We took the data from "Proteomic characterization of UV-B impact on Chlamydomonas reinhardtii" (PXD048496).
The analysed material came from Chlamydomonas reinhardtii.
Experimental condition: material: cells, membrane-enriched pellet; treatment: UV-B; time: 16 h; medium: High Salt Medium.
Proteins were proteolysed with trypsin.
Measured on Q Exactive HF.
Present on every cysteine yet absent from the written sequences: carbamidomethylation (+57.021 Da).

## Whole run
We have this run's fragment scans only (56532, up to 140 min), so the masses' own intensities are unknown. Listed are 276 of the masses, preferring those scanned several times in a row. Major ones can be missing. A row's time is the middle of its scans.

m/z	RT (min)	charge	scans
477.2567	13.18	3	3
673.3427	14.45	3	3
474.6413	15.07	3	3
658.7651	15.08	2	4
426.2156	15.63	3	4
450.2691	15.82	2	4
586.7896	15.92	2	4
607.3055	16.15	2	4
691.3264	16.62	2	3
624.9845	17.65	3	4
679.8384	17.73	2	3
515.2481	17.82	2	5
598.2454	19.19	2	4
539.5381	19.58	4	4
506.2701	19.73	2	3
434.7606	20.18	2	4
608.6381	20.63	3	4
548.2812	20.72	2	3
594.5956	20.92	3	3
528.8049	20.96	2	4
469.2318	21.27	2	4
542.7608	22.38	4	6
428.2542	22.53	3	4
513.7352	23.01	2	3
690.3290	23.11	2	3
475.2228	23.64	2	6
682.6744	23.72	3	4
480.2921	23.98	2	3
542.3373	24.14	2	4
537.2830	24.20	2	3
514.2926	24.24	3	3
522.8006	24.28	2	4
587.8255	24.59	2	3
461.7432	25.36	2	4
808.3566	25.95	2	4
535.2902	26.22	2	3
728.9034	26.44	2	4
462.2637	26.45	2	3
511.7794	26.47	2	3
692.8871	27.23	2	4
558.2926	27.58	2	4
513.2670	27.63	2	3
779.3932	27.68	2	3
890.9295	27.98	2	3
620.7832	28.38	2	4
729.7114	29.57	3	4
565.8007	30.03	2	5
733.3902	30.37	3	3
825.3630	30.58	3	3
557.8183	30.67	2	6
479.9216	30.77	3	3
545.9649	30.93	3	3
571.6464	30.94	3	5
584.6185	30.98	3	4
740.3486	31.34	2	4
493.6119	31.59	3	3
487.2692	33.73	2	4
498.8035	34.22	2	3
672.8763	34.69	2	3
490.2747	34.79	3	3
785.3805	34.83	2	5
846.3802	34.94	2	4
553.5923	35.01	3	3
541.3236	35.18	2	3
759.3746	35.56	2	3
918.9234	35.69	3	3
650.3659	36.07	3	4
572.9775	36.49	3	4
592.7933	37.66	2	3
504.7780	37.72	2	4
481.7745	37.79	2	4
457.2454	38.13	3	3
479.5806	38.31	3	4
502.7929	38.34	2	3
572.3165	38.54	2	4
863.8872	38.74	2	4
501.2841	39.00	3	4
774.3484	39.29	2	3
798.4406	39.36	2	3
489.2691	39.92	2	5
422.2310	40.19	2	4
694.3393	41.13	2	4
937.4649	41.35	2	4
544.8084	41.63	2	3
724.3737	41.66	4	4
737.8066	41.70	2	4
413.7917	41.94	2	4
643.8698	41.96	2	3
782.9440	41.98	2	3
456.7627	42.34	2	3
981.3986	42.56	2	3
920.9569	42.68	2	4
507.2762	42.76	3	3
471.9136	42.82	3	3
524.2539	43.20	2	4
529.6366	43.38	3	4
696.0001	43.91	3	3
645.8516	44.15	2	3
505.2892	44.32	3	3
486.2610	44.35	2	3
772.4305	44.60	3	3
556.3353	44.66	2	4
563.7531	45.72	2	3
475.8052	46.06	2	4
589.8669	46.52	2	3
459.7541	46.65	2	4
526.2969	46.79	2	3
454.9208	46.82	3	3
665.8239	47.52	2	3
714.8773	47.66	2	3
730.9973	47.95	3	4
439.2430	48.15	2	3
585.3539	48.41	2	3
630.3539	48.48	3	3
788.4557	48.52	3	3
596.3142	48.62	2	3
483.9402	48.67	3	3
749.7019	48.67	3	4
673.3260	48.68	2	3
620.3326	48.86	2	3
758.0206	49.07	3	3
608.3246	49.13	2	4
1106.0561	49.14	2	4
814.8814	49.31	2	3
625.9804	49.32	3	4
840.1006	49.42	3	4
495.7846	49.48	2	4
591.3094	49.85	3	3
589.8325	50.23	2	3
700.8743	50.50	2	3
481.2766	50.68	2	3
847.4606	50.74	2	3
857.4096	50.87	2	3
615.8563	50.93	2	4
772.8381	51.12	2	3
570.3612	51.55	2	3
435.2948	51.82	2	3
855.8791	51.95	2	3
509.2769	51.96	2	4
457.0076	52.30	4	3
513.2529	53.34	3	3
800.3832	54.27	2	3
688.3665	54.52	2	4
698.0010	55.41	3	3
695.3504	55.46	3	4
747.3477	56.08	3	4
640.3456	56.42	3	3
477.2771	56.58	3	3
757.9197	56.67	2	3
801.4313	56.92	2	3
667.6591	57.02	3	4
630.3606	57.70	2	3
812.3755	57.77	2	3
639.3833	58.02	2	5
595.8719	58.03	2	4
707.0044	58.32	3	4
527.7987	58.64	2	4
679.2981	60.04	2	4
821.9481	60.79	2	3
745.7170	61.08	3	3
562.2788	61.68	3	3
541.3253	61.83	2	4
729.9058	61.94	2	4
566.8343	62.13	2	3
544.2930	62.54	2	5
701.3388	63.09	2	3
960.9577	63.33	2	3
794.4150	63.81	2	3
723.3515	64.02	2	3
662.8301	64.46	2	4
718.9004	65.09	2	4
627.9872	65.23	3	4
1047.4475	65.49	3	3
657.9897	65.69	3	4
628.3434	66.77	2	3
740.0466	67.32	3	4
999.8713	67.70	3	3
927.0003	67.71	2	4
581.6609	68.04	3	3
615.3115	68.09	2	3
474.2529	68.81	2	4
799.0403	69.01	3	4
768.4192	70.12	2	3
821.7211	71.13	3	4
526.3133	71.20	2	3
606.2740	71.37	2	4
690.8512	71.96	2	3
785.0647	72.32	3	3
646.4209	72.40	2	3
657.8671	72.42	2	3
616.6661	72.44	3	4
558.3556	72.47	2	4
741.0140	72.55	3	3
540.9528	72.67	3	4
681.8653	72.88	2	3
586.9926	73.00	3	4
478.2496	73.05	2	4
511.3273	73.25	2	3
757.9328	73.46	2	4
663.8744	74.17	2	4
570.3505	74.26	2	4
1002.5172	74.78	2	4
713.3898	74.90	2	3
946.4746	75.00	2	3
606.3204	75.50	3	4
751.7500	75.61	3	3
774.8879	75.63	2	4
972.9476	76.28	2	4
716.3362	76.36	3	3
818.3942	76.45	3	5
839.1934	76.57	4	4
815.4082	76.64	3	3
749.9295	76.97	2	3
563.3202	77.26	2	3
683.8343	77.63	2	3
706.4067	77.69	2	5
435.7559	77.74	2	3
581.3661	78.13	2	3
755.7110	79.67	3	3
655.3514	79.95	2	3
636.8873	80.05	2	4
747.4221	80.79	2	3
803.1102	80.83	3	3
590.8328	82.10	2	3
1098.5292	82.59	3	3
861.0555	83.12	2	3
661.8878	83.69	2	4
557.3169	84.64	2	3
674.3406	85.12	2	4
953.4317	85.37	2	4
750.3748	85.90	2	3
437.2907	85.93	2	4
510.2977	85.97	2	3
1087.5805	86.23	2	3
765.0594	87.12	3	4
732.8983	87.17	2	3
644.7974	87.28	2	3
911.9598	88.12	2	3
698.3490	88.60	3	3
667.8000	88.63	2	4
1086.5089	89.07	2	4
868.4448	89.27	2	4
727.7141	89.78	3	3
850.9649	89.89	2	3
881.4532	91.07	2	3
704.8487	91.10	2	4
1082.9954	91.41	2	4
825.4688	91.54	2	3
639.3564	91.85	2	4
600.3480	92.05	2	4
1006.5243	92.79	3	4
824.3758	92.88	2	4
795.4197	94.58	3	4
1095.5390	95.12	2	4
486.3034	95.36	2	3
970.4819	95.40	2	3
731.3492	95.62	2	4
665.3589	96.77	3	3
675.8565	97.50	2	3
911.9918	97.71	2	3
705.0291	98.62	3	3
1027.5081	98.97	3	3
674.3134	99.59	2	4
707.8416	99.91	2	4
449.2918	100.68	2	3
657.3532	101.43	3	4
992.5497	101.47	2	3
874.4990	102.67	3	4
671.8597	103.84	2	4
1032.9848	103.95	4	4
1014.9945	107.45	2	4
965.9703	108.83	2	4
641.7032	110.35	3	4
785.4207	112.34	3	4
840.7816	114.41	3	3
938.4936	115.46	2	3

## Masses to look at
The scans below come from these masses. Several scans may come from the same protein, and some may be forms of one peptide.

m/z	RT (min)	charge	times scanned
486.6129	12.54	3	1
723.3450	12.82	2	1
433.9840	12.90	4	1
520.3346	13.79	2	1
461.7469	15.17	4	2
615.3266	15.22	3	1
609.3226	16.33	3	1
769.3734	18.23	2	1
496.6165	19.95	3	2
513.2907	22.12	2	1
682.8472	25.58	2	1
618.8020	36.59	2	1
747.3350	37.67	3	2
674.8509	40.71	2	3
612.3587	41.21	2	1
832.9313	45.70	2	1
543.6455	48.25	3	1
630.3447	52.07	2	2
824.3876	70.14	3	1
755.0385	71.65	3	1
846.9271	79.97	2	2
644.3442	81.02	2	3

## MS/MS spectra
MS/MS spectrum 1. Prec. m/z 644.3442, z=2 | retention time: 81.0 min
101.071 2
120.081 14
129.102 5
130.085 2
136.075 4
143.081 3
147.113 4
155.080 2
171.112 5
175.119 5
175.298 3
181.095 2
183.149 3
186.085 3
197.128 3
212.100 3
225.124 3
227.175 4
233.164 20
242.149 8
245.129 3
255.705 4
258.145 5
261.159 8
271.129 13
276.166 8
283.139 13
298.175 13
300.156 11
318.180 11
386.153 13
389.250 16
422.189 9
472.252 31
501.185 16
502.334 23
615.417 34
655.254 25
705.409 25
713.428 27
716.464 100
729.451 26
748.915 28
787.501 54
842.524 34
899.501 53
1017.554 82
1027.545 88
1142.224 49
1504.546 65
Fragment annotation: 175.119 y1 +R | 276.166 y2 +T | 389.250 y3 +L | 502.334 y4 +L | 615.417 y5 +L | 716.464 y6 +T | 787.501 y7 +A | 1017.554 y9 +DD | 271.129 b2 +[Formyl]-EL | 386.153 b3 +D | 501.185 b4 +D | 655.254 b6-H2O
Top hit: [Formyl]-ELDDATLLLTR
Conf.: 0.90
Also possible: none

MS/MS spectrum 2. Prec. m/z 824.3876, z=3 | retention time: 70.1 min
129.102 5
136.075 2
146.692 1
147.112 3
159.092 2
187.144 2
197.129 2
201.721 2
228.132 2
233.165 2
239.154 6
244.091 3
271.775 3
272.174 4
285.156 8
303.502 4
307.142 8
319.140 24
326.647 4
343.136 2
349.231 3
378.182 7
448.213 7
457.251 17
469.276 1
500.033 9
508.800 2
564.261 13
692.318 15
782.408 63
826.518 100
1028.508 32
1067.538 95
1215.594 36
Fragment annotation: 147.112 y1 +K | 307.142 y2 +C | 378.182 y3 +A | 564.261 y4 +W | 692.318 y5 +Q | 285.156 b3 +GVQ | 448.213 b4 +Y | 129.102 a2 | 136.075 imm(Y) | 159.092 imm(W)
Top hit: GVQYLNEIKDSCVAAMQWACK
Conf.: 0.90
Also possible: none

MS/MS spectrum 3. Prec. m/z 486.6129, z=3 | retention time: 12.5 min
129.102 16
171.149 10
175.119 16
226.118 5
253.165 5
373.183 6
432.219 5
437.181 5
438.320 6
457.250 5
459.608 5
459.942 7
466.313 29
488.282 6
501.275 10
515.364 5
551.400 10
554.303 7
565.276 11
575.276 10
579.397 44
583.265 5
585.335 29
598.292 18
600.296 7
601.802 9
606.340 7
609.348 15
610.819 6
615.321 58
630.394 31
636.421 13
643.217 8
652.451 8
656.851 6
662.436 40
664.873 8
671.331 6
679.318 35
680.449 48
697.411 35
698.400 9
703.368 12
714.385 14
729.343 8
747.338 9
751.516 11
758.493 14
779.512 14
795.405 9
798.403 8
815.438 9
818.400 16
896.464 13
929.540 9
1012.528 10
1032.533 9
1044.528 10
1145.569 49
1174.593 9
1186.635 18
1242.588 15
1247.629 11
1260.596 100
Fragment annotation: 175.119 y1 +R | 437.181 y3 +M[Oxidation]D | 565.276 y4 +K | 679.318 y5 +N | 466.313 b4 | 579.397 b5 +L | 680.449 b6 +T | 779.512 b7 +V | 373.183 y3-CH4SO | 501.275 y4-CH4SO | 615.321 y5-CH4SO | 714.385 y6-CH4SO | 815.438 y7-CH4SO | 253.165 b2-NH3 | 662.436 b6-H2O | 438.320 a4 | 551.400 a5 | 652.451 a6 | 751.516 a7
Top hit: IRPVLTVNKM[Oxidation]DR
Conf.: 0.99
Also possible: none
Likely also present: VVDTMTDAPRPTR, 3+, precursor 486.92. Ions: 697.411 y6 | 1044.528 y9 | 1145.569 y10 | 1260.596 y11

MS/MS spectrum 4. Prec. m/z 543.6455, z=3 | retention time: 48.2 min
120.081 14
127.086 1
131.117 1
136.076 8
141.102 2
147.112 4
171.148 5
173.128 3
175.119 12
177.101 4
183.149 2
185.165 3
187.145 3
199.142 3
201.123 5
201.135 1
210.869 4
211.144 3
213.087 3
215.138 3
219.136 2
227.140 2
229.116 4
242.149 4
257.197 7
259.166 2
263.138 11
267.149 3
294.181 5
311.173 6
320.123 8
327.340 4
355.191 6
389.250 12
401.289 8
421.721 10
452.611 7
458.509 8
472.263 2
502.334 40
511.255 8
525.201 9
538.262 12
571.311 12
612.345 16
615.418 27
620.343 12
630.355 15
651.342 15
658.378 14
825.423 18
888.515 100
Against scan 1, this peptide measures about 341.24 Da heavier. The peaks in common include scan 1's y1, y3, y4 and y5.
Fragment annotation: 175.119 y1 +R | 389.250 y3 +LT | 502.334 y4 +L | 615.418 y5 +L | 630.355 y11++ | 242.149 b2 +LQ | 421.721 b7++
Top hit: LQKELDDATLLLTR
Conf.: 0.99
Also possible: none

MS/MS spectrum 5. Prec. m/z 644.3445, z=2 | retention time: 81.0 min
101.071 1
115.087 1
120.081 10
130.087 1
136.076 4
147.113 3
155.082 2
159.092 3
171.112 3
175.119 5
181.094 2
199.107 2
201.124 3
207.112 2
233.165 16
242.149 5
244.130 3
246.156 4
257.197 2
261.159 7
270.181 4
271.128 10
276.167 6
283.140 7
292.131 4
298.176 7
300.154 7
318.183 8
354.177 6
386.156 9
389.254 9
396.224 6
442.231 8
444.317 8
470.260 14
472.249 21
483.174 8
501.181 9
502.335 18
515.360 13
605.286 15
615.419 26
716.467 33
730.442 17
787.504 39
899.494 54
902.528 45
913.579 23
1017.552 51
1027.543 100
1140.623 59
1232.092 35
The same precursor as scan 1 and at about the same time. The peaks in common include that scan's y1, y2, y3, y4, y5, y6, y7 and y9.
Fragment annotation: 175.119 y1 +R | 276.167 y2 +T | 389.254 y3 +L | 502.335 y4 +L | 615.419 y5 +L | 716.467 y6 +T | 787.504 y7 +A | 902.528 y8 +D | 1017.552 y9 +D | 271.128 b2 +[Formyl]-EL | 386.156 b3 +D | 501.181 b4 +D | 483.174 b4-H2O
Top hit: [Formyl]-ELDDATLLLTR
Conf.: 0.80
Also possible: anything else - 0.20

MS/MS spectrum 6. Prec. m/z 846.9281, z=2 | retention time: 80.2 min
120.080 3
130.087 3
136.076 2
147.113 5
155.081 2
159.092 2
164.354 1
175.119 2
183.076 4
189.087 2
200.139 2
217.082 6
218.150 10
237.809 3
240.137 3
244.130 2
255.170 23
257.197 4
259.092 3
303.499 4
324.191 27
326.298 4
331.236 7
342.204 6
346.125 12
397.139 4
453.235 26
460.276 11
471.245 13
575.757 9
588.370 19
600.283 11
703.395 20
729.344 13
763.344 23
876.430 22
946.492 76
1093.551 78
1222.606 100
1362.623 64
Fragment annotation: 147.113 y1 +K | 218.150 y2 +A | 331.236 y3 +I | 460.276 y4 +E | 588.370 y5 +K | 703.395 y6 +D | 946.492 y8 +GW | 1093.551 y9 +F | 1222.606 y10 +E | 255.170 b2 +[Formyl]-IL | 342.204 b3 +S | 471.245 b4 +E | 600.283 b5 +E | 1362.623 b11 | 130.087 y1-NH3 | 200.139 y2-H2O | 324.191 b3-H2O | 453.235 b4-H2O | 729.344 b6-H2O | 189.087 internal-SE-CO | 217.082 internal-SE | 244.130 internal-DK | 259.092 internal-EE | 346.125 internal-SEE | 120.080 imm(F) | 159.092 imm(W)
Top hit: [Formyl]-ILSEEFGWDKEIAK
Conf.: 0.90
Also possible: none

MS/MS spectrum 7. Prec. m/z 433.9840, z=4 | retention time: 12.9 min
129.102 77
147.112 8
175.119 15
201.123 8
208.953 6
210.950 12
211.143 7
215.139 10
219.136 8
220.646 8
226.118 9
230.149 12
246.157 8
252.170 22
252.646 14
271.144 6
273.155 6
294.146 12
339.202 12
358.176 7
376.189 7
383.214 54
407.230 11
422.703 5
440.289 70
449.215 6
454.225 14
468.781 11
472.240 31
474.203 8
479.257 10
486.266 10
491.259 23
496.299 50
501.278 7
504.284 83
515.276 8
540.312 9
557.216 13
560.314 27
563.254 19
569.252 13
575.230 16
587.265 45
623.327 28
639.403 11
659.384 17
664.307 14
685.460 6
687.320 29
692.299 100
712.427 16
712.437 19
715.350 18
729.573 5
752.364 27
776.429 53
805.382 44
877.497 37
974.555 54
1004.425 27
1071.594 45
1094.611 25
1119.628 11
Fragment annotation: 147.112 y1 +K | 294.146 y2 +M[Oxidation] | 407.230 y3 +L | 504.284 y4 +P | 252.646 y4++ | 776.429 y7 +SGK | 472.240 b4 | 587.265 b5 +D | 715.350 b6 +K | 422.703 b7++ +E | 129.102 y1-H2O | 230.149 y2-CH4SO | 220.646 y4-CH4SO++ | 712.437 y7-CH4SO | 501.278 y9-NH3++ | 252.170 b2-H2O | 339.202 b3-H2O | 454.225 b4-H2O | 569.252 b5-H2O | 273.155 internal-SGK | 358.176 internal-PLM[Oxidation]
Top hit: [Formyl]-LKSDDKELSGKPLM[Oxidation]K
Conf.: 0.85
Also possible: anything else - 0.15

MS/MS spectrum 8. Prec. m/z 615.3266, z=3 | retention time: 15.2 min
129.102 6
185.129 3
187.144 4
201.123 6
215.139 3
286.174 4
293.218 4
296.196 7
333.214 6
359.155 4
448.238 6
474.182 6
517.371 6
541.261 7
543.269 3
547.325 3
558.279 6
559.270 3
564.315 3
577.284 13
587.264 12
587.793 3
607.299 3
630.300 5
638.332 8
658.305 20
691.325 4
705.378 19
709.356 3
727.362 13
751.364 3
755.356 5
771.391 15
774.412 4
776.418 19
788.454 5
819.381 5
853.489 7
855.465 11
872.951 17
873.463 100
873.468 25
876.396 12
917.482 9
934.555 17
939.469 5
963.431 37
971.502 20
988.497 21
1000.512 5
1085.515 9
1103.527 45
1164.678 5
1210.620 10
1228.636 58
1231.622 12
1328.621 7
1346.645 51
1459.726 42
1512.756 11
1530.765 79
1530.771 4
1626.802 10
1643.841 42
Fragment annotation: 333.214 y3 +SVK | 448.238 y4 +D | 577.284 y5 +E | 705.378 y6 +K | 776.418 y7 +A | 873.468 y8 +P | 988.497 y9 +D | 1103.527 y10 +D | 1231.622 y11 +K | 1346.645 y12 +D | 1459.726 y13 +L | 1530.765 y14 +A | 1643.841 y15 +L | 872.951 y16++ +T | 201.123 b2 +VT | 971.502 b9 | 129.102 y1-H2O | 559.270 y5-H2O | 855.465 y8-H2O | 1085.515 y10-H2O | 1328.621 y12-H2O | 1512.756 y14-H2O | 296.196 b3-H2O | 185.129 internal-LA | 187.144 internal-TL-CO | 215.139 internal-TL | 286.174 internal-TLA | 359.155 internal-DKD | 474.182 internal-DKDD | 541.261 internal-PAKED
Top hit: VTLALDKDDPAKEDSVK
Conf.: 0.99
Also possible: none

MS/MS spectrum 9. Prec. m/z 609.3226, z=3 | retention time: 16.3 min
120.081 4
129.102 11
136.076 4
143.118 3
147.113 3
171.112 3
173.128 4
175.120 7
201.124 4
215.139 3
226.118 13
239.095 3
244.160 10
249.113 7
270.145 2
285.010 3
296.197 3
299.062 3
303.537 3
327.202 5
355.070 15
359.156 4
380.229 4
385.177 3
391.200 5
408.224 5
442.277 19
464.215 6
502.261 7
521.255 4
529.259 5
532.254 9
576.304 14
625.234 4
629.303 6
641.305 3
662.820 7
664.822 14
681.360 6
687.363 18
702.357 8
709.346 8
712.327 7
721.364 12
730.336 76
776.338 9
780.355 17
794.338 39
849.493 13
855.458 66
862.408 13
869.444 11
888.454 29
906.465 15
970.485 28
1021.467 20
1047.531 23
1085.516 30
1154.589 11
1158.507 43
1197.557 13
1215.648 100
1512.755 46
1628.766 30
Compared with scan 8, this peptide measures about 18.01 Da lighter. Shared peaks include scan 8's b2. Shifted by that mass: scan 8's y6 to 687.363, y8 to 855.458, y9 to 970.485, y10 to 1085.516, y14 to 1512.755.
Fragment annotation: 147.113 y1 +K | 687.363 y6 | 855.458 y8 +PA | 970.485 y9 +D | 1085.516 y10 +D | 664.822 y12++ +DK | 721.364 y13++ +L | 1512.755 y14 +A | 576.304 y16+++ +TL | 201.124 b2 +VT | 129.102 y1-H2O | 296.197 b3-H2O | 173.128 a2 | 359.156 internal-DKD
Top hit: VTLALDKDDPAKED[Dehydrated]SVK
Conf.: 0.60
Also possible: VTLALDKDDPAKEDS[Dehydrated]VK - 0.15; VTLALDKDDPAKE[Dehydrated]DSVK - 0.10

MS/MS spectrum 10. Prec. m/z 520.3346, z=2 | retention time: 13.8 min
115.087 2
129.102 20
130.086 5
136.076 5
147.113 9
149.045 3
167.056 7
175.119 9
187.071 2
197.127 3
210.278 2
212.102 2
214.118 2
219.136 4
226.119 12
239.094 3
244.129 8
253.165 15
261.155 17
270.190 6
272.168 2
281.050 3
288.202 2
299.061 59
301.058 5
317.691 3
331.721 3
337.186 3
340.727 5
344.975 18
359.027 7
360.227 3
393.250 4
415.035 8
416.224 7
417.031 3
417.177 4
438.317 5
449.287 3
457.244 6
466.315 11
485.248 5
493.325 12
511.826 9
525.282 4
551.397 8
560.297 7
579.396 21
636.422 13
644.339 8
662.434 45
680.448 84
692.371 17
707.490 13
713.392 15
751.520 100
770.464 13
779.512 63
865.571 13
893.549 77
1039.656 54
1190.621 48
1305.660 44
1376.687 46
Relative to scan 3, the neutral mass is about 418.16 Da lighter. Shared peaks include that scan's b4, b5, b6 and b7. Moved by the same mass: scan 3's y4 to 147.113 (y1 here), y5 to 261.155 (y2 here).
Fragment annotation: 147.113 y1 +K | 261.155 y2 +N | 360.227 y3 +V | 770.464 y7 | 270.190 b2 +IR | 466.315 b4 +PV | 579.396 b5 +L | 680.448 b6 +T | 340.727 b6++ | 779.512 b7 +V | 893.549 b8 +N | 129.102 y1-H2O | 130.086 y1-NH3 | 244.129 y2-NH3 | 253.165 b2-NH3 | 449.287 b4-NH3 | 662.434 b6-H2O | 331.721 b6-H2O++ | 438.317 a4 | 751.520 a7 | 511.826 p-NH3++ | 1039.656 p
Top hit: IRPVLTVNK
Conf.: 0.99
Also possible: none

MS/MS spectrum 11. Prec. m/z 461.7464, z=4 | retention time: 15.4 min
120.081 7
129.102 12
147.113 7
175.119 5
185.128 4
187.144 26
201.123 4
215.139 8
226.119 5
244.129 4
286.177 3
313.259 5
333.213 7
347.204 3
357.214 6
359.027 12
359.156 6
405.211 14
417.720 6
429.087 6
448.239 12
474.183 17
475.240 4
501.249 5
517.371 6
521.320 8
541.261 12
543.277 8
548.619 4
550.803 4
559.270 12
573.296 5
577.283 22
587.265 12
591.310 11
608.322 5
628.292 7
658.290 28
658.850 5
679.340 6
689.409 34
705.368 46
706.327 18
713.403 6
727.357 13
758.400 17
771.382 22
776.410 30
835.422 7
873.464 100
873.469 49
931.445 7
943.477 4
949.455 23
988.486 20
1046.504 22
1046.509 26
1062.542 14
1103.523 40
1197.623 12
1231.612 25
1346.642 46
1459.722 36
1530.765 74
The same neutral mass as scan 8, at another charge and at about the same time. The peaks in common include that scan's y7, y8, y9, y10, y11, y12, y13 and y14.
Fragment annotation: 147.113 y1 +K | 333.213 y3 +SV | 448.239 y4 +D | 577.283 y5 +E | 705.368 y6 +K | 776.410 y7 +A | 873.469 y8 +P | 988.486 y9 +D | 1103.523 y10 +D | 1231.612 y11 +K | 1346.642 y12 +D | 1459.722 y13 +L | 1530.765 y14 +A | 548.619 y15+++ +L | 201.123 b2 +VT | 129.102 y1-H2O | 559.270 y5-H2O | 758.400 y7-H2O | 185.128 internal-LA | 187.144 internal-TL-CO | 215.139 internal-TL | 244.129 internal-DK | 286.177 internal-TLA | 357.214 internal-LDK | 359.156 internal-DKD | 474.183 internal-DKDD | 541.261 internal-PAKED | 628.292 internal-PAKEDS
Top hit: VTLALDKDDPAKEDSVK
Conf.: 0.99
Also possible: none

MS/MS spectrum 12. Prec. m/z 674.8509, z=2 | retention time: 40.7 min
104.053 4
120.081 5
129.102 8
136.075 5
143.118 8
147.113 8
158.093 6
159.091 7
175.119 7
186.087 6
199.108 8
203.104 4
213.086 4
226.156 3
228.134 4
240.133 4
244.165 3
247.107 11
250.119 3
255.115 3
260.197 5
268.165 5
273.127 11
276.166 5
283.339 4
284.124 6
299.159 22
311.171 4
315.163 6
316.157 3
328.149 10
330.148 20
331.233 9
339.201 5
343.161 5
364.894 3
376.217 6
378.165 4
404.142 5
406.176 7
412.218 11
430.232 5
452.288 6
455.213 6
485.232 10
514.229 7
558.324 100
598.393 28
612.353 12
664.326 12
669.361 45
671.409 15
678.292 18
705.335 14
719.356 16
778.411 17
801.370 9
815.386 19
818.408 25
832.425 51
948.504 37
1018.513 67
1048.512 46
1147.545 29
Fragment annotation: 147.113 y1 +K | 558.324 y5 | 671.409 y6 +I | 273.127 b2 +[Formyl]-IM | 330.148 b3 +G | 678.292 b6 +ANY | 129.102 y1-H2O | 255.115 b2-H2O | 268.165 internal-IPG | 284.124 internal-PGE | 412.218 internal-PGEK | 104.053 imm(M) | 136.075 imm(Y)
Top hit: [Formyl]-IMGANYIPGEKK
Conf.: 0.90
Also possible: none

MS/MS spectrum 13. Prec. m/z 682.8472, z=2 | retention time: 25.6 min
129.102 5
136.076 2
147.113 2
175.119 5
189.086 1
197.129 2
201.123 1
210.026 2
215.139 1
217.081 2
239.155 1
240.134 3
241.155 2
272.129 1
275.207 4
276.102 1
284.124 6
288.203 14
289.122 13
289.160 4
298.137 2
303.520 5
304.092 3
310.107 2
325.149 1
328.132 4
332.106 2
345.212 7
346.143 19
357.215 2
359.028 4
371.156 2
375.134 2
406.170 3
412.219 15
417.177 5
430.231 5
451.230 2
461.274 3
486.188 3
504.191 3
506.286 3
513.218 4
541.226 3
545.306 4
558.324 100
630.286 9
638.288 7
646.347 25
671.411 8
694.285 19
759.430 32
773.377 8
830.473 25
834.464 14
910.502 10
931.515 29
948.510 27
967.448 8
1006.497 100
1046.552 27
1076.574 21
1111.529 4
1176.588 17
Against scan 12, the neutral mass is about 15.99 Da heavier. Shared peaks include that scan's y1, y5 and y6. Shifted by that mass: that scan's b2 to 289.122, b3 to 346.143, b6 to 694.285.
Fragment annotation: 147.113 y1 +K | 275.207 y2 +K | 461.274 y4 +GE | 558.324 y5 +P | 671.411 y6 +I | 834.464 y7 +Y | 948.510 y8 +N | 1076.574 y10 +GA | 289.122 b2 +[Formyl]-IM[Oxidation] | 346.143 b3 +G | 417.177 b4 +A | 694.285 b6 +NY | 129.102 y1-H2O | 328.132 b3-H2O | 513.218 b5-H2O | 630.286 b6-CH4SO | 276.102 internal-M[Oxidation]GA | 284.124 internal-PGE | 406.170 internal-GANY | 412.219 internal-PGEK | 136.076 imm(Y)
Top hit: [Formyl]-IM[Oxidation]GANYIPGEKK
Conf.: 0.90
Also possible: none

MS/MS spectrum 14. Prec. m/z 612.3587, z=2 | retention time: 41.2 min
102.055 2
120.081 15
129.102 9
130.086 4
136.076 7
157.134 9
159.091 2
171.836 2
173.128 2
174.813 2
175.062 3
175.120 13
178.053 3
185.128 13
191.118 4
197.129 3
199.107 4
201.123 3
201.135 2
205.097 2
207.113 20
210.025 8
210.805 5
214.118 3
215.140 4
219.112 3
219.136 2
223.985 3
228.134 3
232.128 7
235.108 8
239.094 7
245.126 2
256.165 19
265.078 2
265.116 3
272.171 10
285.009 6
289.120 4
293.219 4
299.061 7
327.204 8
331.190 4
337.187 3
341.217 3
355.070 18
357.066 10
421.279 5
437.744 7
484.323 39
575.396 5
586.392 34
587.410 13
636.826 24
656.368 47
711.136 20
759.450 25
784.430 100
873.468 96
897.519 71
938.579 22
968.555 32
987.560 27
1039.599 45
Fragment annotation: 175.120 y1 +R | 272.171 y2 +P | 484.323 y4 +VL | 656.368 y6 +GD | 784.430 y7 +Q | 897.519 y8 +L | 968.555 y9 +A | 1039.599 y10 +A | 185.128 b2 +AL | 256.165 b3 +A | 327.204 b4 +A | 157.134 a2
Top hit: ALAALQGDVLPR
Conf.: 0.99
Also possible: none

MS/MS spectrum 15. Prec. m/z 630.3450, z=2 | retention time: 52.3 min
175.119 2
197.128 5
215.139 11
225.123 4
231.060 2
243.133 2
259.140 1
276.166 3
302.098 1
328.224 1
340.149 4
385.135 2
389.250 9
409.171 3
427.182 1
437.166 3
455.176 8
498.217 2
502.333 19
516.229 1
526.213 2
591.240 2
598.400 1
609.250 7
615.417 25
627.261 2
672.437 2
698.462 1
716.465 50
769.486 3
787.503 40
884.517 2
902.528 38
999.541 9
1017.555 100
Against scan 1, the neutral mass is about 28.00 Da lighter. The peaks in common include that scan's y1, y2, y3, y4, y5, y6, y7 and y9. Shifted by that mass: that scan's b2 to 243.133.
Fragment annotation: 175.119 y1 +R | 276.166 y2 +T | 389.250 y3 +L | 502.333 y4 +L | 615.417 y5 +L | 716.465 y6 +T | 787.503 y7 +A | 902.528 y8 +D | 1017.555 y9 +D | 243.133 b2 +EL | 259.140 y2-NH3 | 769.486 y7-H2O | 884.517 y8-H2O | 999.541 y9-H2O | 225.123 b2-H2O | 340.149 b3-H2O | 455.176 b4-H2O | 526.213 b5-H2O | 627.261 b6-H2O | 215.139 a2 | 231.060 internal-DD | 302.098 internal-DDA | 328.224 internal-TLL
Top hit: ELDDATLLLTR
Conf.: 0.99
Also possible: none

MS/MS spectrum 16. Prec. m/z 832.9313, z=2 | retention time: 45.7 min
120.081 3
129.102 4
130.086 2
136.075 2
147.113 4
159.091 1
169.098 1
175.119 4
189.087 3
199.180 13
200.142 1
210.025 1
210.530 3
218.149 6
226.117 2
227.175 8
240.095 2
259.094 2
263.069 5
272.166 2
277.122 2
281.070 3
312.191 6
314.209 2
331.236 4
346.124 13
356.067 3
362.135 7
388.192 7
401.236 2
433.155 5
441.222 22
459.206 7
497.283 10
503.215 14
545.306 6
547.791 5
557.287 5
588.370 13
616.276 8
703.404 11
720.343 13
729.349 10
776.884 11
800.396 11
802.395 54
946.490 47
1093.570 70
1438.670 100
Against scan 6, the neutral mass is about 27.99 Da lighter. Shared peaks include scan 6's y1, y2, y3, y5, y6, y8 and y9. Shifted by that mass: scan 6's b2 to 227.175, b3 to 314.209.
Fragment annotation: 147.113 y1 +K | 218.149 y2 +A | 331.236 y3 +I | 588.370 y5 +KE | 703.404 y6 +D | 946.490 y8 +GW | 1093.570 y9 +F | 1438.670 y12 +SEE | 227.175 b2 +IL | 314.209 b3 +S | 129.102 y1-H2O | 130.086 y1-NH3 | 199.180 a2 | 259.094 internal-EE | 346.124 internal-SEE | 459.206 internal-LSEE | 120.081 imm(F) | 159.091 imm(W)
Top hit: ILSEEFGWDKEIAK
Conf.: 0.99
Also possible: none

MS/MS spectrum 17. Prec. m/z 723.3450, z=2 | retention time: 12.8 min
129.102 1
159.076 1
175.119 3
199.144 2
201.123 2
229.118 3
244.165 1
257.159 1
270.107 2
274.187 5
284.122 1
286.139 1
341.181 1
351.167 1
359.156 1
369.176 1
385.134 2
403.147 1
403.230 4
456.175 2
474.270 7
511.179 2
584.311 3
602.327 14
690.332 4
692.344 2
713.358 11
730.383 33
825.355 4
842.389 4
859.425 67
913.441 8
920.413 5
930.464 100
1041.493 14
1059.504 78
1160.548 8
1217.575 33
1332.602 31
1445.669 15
Fragment annotation: 175.119 y1 +R | 274.187 y2 +V | 403.230 y3 +E | 474.270 y4 +A | 602.327 y5 +Q | 730.383 y6 +Q | 859.425 y7 +E | 930.464 y8 +A | 1059.504 y9 +E | 1160.548 y10 +T | 1217.575 y11 +G | 1332.602 y12 +D | 229.118 b2 +LD | 286.139 b3 +G | 257.159 y2-NH3 | 584.311 y5-H2O | 713.358 y6-NH3 | 913.441 y8-NH3 | 1041.493 y9-H2O | 369.176 b4-H2O | 201.123 a2 | 159.076 internal-GT | 359.156 internal-GTEA | 403.147 internal-DGTE
Top hit: LDGTEAEQQAEVR
Conf.: 0.99
Also possible: none

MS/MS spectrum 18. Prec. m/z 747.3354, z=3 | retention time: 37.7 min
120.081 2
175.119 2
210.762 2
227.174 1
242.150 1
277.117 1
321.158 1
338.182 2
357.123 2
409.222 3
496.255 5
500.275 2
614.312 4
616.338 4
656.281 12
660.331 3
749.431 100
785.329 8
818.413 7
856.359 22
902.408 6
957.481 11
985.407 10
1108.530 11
Fragment annotation: 175.119 y1 +R | 338.182 y2 +Y | 409.222 y3 +A | 496.255 y4 +S | 656.281 y5 +C | 785.329 y6 +E | 856.359 y7 +A | 985.407 y8 +E | 227.174 b2 +IL | 1108.530 b11 | 321.158 y2-NH3 | 242.150 internal-VAA | 120.081 imm(F)
Top hit: ILDSDEHGVAAFEAECSAYR
Conf.: 0.99
Also possible: none

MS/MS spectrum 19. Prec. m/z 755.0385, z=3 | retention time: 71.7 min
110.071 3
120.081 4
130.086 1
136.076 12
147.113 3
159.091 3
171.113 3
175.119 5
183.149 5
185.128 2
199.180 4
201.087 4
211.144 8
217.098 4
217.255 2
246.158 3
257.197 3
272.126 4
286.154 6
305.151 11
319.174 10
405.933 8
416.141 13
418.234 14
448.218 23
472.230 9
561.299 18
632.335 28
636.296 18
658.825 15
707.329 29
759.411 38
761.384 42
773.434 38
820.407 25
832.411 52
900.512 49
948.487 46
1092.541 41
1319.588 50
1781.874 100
Fragment annotation: 175.119 y1 +R | 319.174 y3 +SG | 448.218 y4 +E | 561.299 y5 +I | 632.335 y6 +A | 761.384 y7 +E | 832.411 y8 +A | 305.151 b2 +[Formyl]-LY | 418.234 b3 +I | 773.434 b6 +QAR | 1781.874 y17-CH4SO | 272.126 internal-AEA | 136.076 imm(Y)
Top hit: [Formyl]-LYIQARPM[Oxidation]EDGLAEAIESGR
Conf.: 0.90
Also possible: none

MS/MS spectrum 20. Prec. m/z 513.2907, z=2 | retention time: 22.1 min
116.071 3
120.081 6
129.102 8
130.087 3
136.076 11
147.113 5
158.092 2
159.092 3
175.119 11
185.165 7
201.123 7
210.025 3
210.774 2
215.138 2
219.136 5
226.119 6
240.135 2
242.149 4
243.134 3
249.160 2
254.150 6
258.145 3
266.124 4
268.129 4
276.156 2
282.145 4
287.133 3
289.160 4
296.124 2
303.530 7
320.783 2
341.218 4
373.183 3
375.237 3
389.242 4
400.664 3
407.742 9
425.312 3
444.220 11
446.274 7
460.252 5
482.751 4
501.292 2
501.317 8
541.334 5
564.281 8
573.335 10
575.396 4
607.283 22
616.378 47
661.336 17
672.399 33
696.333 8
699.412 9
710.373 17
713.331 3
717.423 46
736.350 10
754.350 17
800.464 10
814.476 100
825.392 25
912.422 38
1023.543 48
Fragment annotation: 175.119 y1 +R | 460.252 y4 +LGD | 573.335 y5 +L | 672.399 y6 +V | 800.464 y7 +Q | 226.119 b3 +GAP | 158.092 y1-NH3
Top hit: GAPQVLLGDR
Conf.: 0.90
Also possible: none
Likely also present: LSAFYGPDR, 2+, precursor 513.26. Ions: 201.123 b2 | 444.220 y4 | 607.283 y5 | 754.350 y6 | 825.392 y7 | 912.422 y8

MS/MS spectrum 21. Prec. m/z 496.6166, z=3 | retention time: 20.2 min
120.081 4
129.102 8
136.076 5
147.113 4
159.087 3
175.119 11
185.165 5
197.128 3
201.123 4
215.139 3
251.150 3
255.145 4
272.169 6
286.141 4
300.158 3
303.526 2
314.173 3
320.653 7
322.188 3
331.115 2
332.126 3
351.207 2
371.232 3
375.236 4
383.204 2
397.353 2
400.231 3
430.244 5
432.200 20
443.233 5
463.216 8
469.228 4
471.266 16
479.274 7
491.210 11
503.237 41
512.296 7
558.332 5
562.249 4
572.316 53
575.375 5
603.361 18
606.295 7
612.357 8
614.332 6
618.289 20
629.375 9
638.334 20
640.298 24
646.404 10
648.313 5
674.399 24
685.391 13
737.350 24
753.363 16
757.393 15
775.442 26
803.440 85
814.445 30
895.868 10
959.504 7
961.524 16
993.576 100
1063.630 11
Fragment annotation: 175.119 y1 +R | 272.169 y2 +P | 400.231 y3 +Q | 471.266 y4 +A | 572.316 y5 +T | 685.391 y6 +L | 814.445 y7 +E | 603.361 b5 | 674.399 b6 +A | 803.440 b7 +E | 255.145 y2-NH3 | 383.204 y3-NH3 | 120.081 b2-NH3++ | 646.404 a6 | 775.442 a7 | 314.173 internal-AEL | 136.076 imm(Y)
Top hit: RVIYAAELTAQPR
Conf.: 0.99
Also possible: none

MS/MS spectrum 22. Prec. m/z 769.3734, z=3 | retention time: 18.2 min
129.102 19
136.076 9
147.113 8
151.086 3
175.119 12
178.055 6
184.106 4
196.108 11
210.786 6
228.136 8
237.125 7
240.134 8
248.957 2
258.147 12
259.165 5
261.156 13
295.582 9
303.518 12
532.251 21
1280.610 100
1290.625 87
Fragment annotation: no ion series assigned
Top hit: no reliable match

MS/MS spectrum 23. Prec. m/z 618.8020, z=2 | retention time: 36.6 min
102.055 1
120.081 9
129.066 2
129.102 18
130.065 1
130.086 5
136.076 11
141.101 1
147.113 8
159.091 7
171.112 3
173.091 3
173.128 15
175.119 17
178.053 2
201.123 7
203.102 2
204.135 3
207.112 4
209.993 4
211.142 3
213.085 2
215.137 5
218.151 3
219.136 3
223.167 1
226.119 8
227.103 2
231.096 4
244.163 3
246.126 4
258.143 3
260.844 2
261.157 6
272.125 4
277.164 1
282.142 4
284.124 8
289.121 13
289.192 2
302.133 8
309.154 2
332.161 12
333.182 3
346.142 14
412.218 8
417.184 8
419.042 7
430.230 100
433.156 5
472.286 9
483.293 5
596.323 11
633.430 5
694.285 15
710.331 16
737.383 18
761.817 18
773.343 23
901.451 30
Against scan 13, this peptide measures about 128.09 Da lighter. Shared peaks include that scan's b2, b3, b4, b6 and y1. Moved by the same mass: scan 13's y5 to 430.230 (y4 here).
Fragment annotation: 147.113 y1 +K | 430.230 y4 +PGE | 289.121 b2 +[Formyl]-IM[Oxidation] | 346.142 b3 +G | 417.184 b4 +A | 694.285 b6 +NY | 129.102 y1-H2O | 130.086 y1-NH3 | 258.143 y2-H2O | 412.218 y4-H2O | 282.142 b3-CH4SO | 284.124 internal-PGE | 102.055 imm(E) | 136.076 imm(Y)
Top hit: [Formyl]-IM[Oxidation]GANYIPGEK
Conf.: 0.90
Also possible: none

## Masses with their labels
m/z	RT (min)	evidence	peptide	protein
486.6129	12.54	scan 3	IRPVLTVNKM[Oxidation]DR	Elongation factor Tu, chloroplastic (A8JHX9)
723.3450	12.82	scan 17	LDGTEAEQQAEVR	Protein kinase domain-containing protein (A0A2K3E5X3)
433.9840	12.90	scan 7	[Formyl]-LKSDDKELSGKPLM[Oxidation]K	Elongation factor Tu, chloroplastic (A8JHX9)
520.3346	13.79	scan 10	IRPVLTVNK	Elongation factor Tu, chloroplastic (A8JHX9)
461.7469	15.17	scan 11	VTLALDKDDPAKEDSVK	Uncharacterized protein (A8I5A0)
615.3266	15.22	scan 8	VTLALDKDDPAKEDSVK	Uncharacterized protein (A8I5A0)
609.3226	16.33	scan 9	VTLALDKDDPAKED[Dehydrated]SVK (site uncertain)	Uncharacterized protein (A8I5A0)
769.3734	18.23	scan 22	no label	-
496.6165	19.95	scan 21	RVIYAAELTAQPR	Elongation factor Tu, chloroplastic (A8JHX9)
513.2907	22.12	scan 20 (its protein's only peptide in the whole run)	GAPQVLLGDR	Uncharacterized protein (A0A2K3DQB4) (rests on one peptide)
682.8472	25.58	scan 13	[Formyl]-IM[Oxidation]GANYIPGEKK	Elongation factor Tu, chloroplastic (A8JHX9)
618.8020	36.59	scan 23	[Formyl]-IM[Oxidation]GANYIPGEK	Elongation factor Tu, chloroplastic (A8JHX9)
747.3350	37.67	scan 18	ILDSDEHGVAAFEAECSAYR	Protein kinase domain-containing protein (A0A2K3E5X3)
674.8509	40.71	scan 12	[Formyl]-IMGANYIPGEKK	Elongation factor Tu, chloroplastic (A8JHX9)
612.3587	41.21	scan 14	ALAALQGDVLPR	Protein kinase domain-containing protein (A0A2K3E5X3)
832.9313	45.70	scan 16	ILSEEFGWDKEIAK	Elongation factor Tu, chloroplastic (A8JHX9)
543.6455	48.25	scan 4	LQKELDDATLLLTR	Uncharacterized protein (A8I5A0)
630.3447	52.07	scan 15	ELDDATLLLTR	Uncharacterized protein (A8I5A0)
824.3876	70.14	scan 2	GVQYLNEIKDSCVAAMQWACK	Elongation factor Tu, chloroplastic (A8JHX9)
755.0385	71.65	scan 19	[Formyl]-LYIQARPM[Oxidation]EDGLAEAIESGR	Elongation factor Tu, chloroplastic (A8JHX9)
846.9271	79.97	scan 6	[Formyl]-ILSEEFGWDKEIAK	Elongation factor Tu, chloroplastic (A8JHX9)
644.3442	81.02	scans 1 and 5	[Formyl]-ELDDATLLLTR	Uncharacterized protein (A8I5A0)

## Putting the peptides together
- Scans 1, 4, 8, 9, 11 and 15: 3 peptides of Uncharacterized protein (CHLRE_05g243800v5, A8I5A0). These scans cover residues 91-107 and 163-176 of its 178 residues. Scan 5 may belong here too.
- Scans 2, 3, 6, 7, 10, 12, 13, 16, 19, 21 and 23: 9 peptides of Elongation factor Tu, chloroplastic (CHLRE_12g516200v5, A8JHX9). These scans cover residues 151-162, 307-321, 413-424, 589-608, 621-634, 655-675 and 714-726 of its 845 residues.
- Scans 14, 17 and 18: 3 peptides of Protein kinase domain-containing protein (CHLRE_01g017750v5, A0A2K3E5X3). These scans cover residues 771-802 and 924-936 of its 947 residues.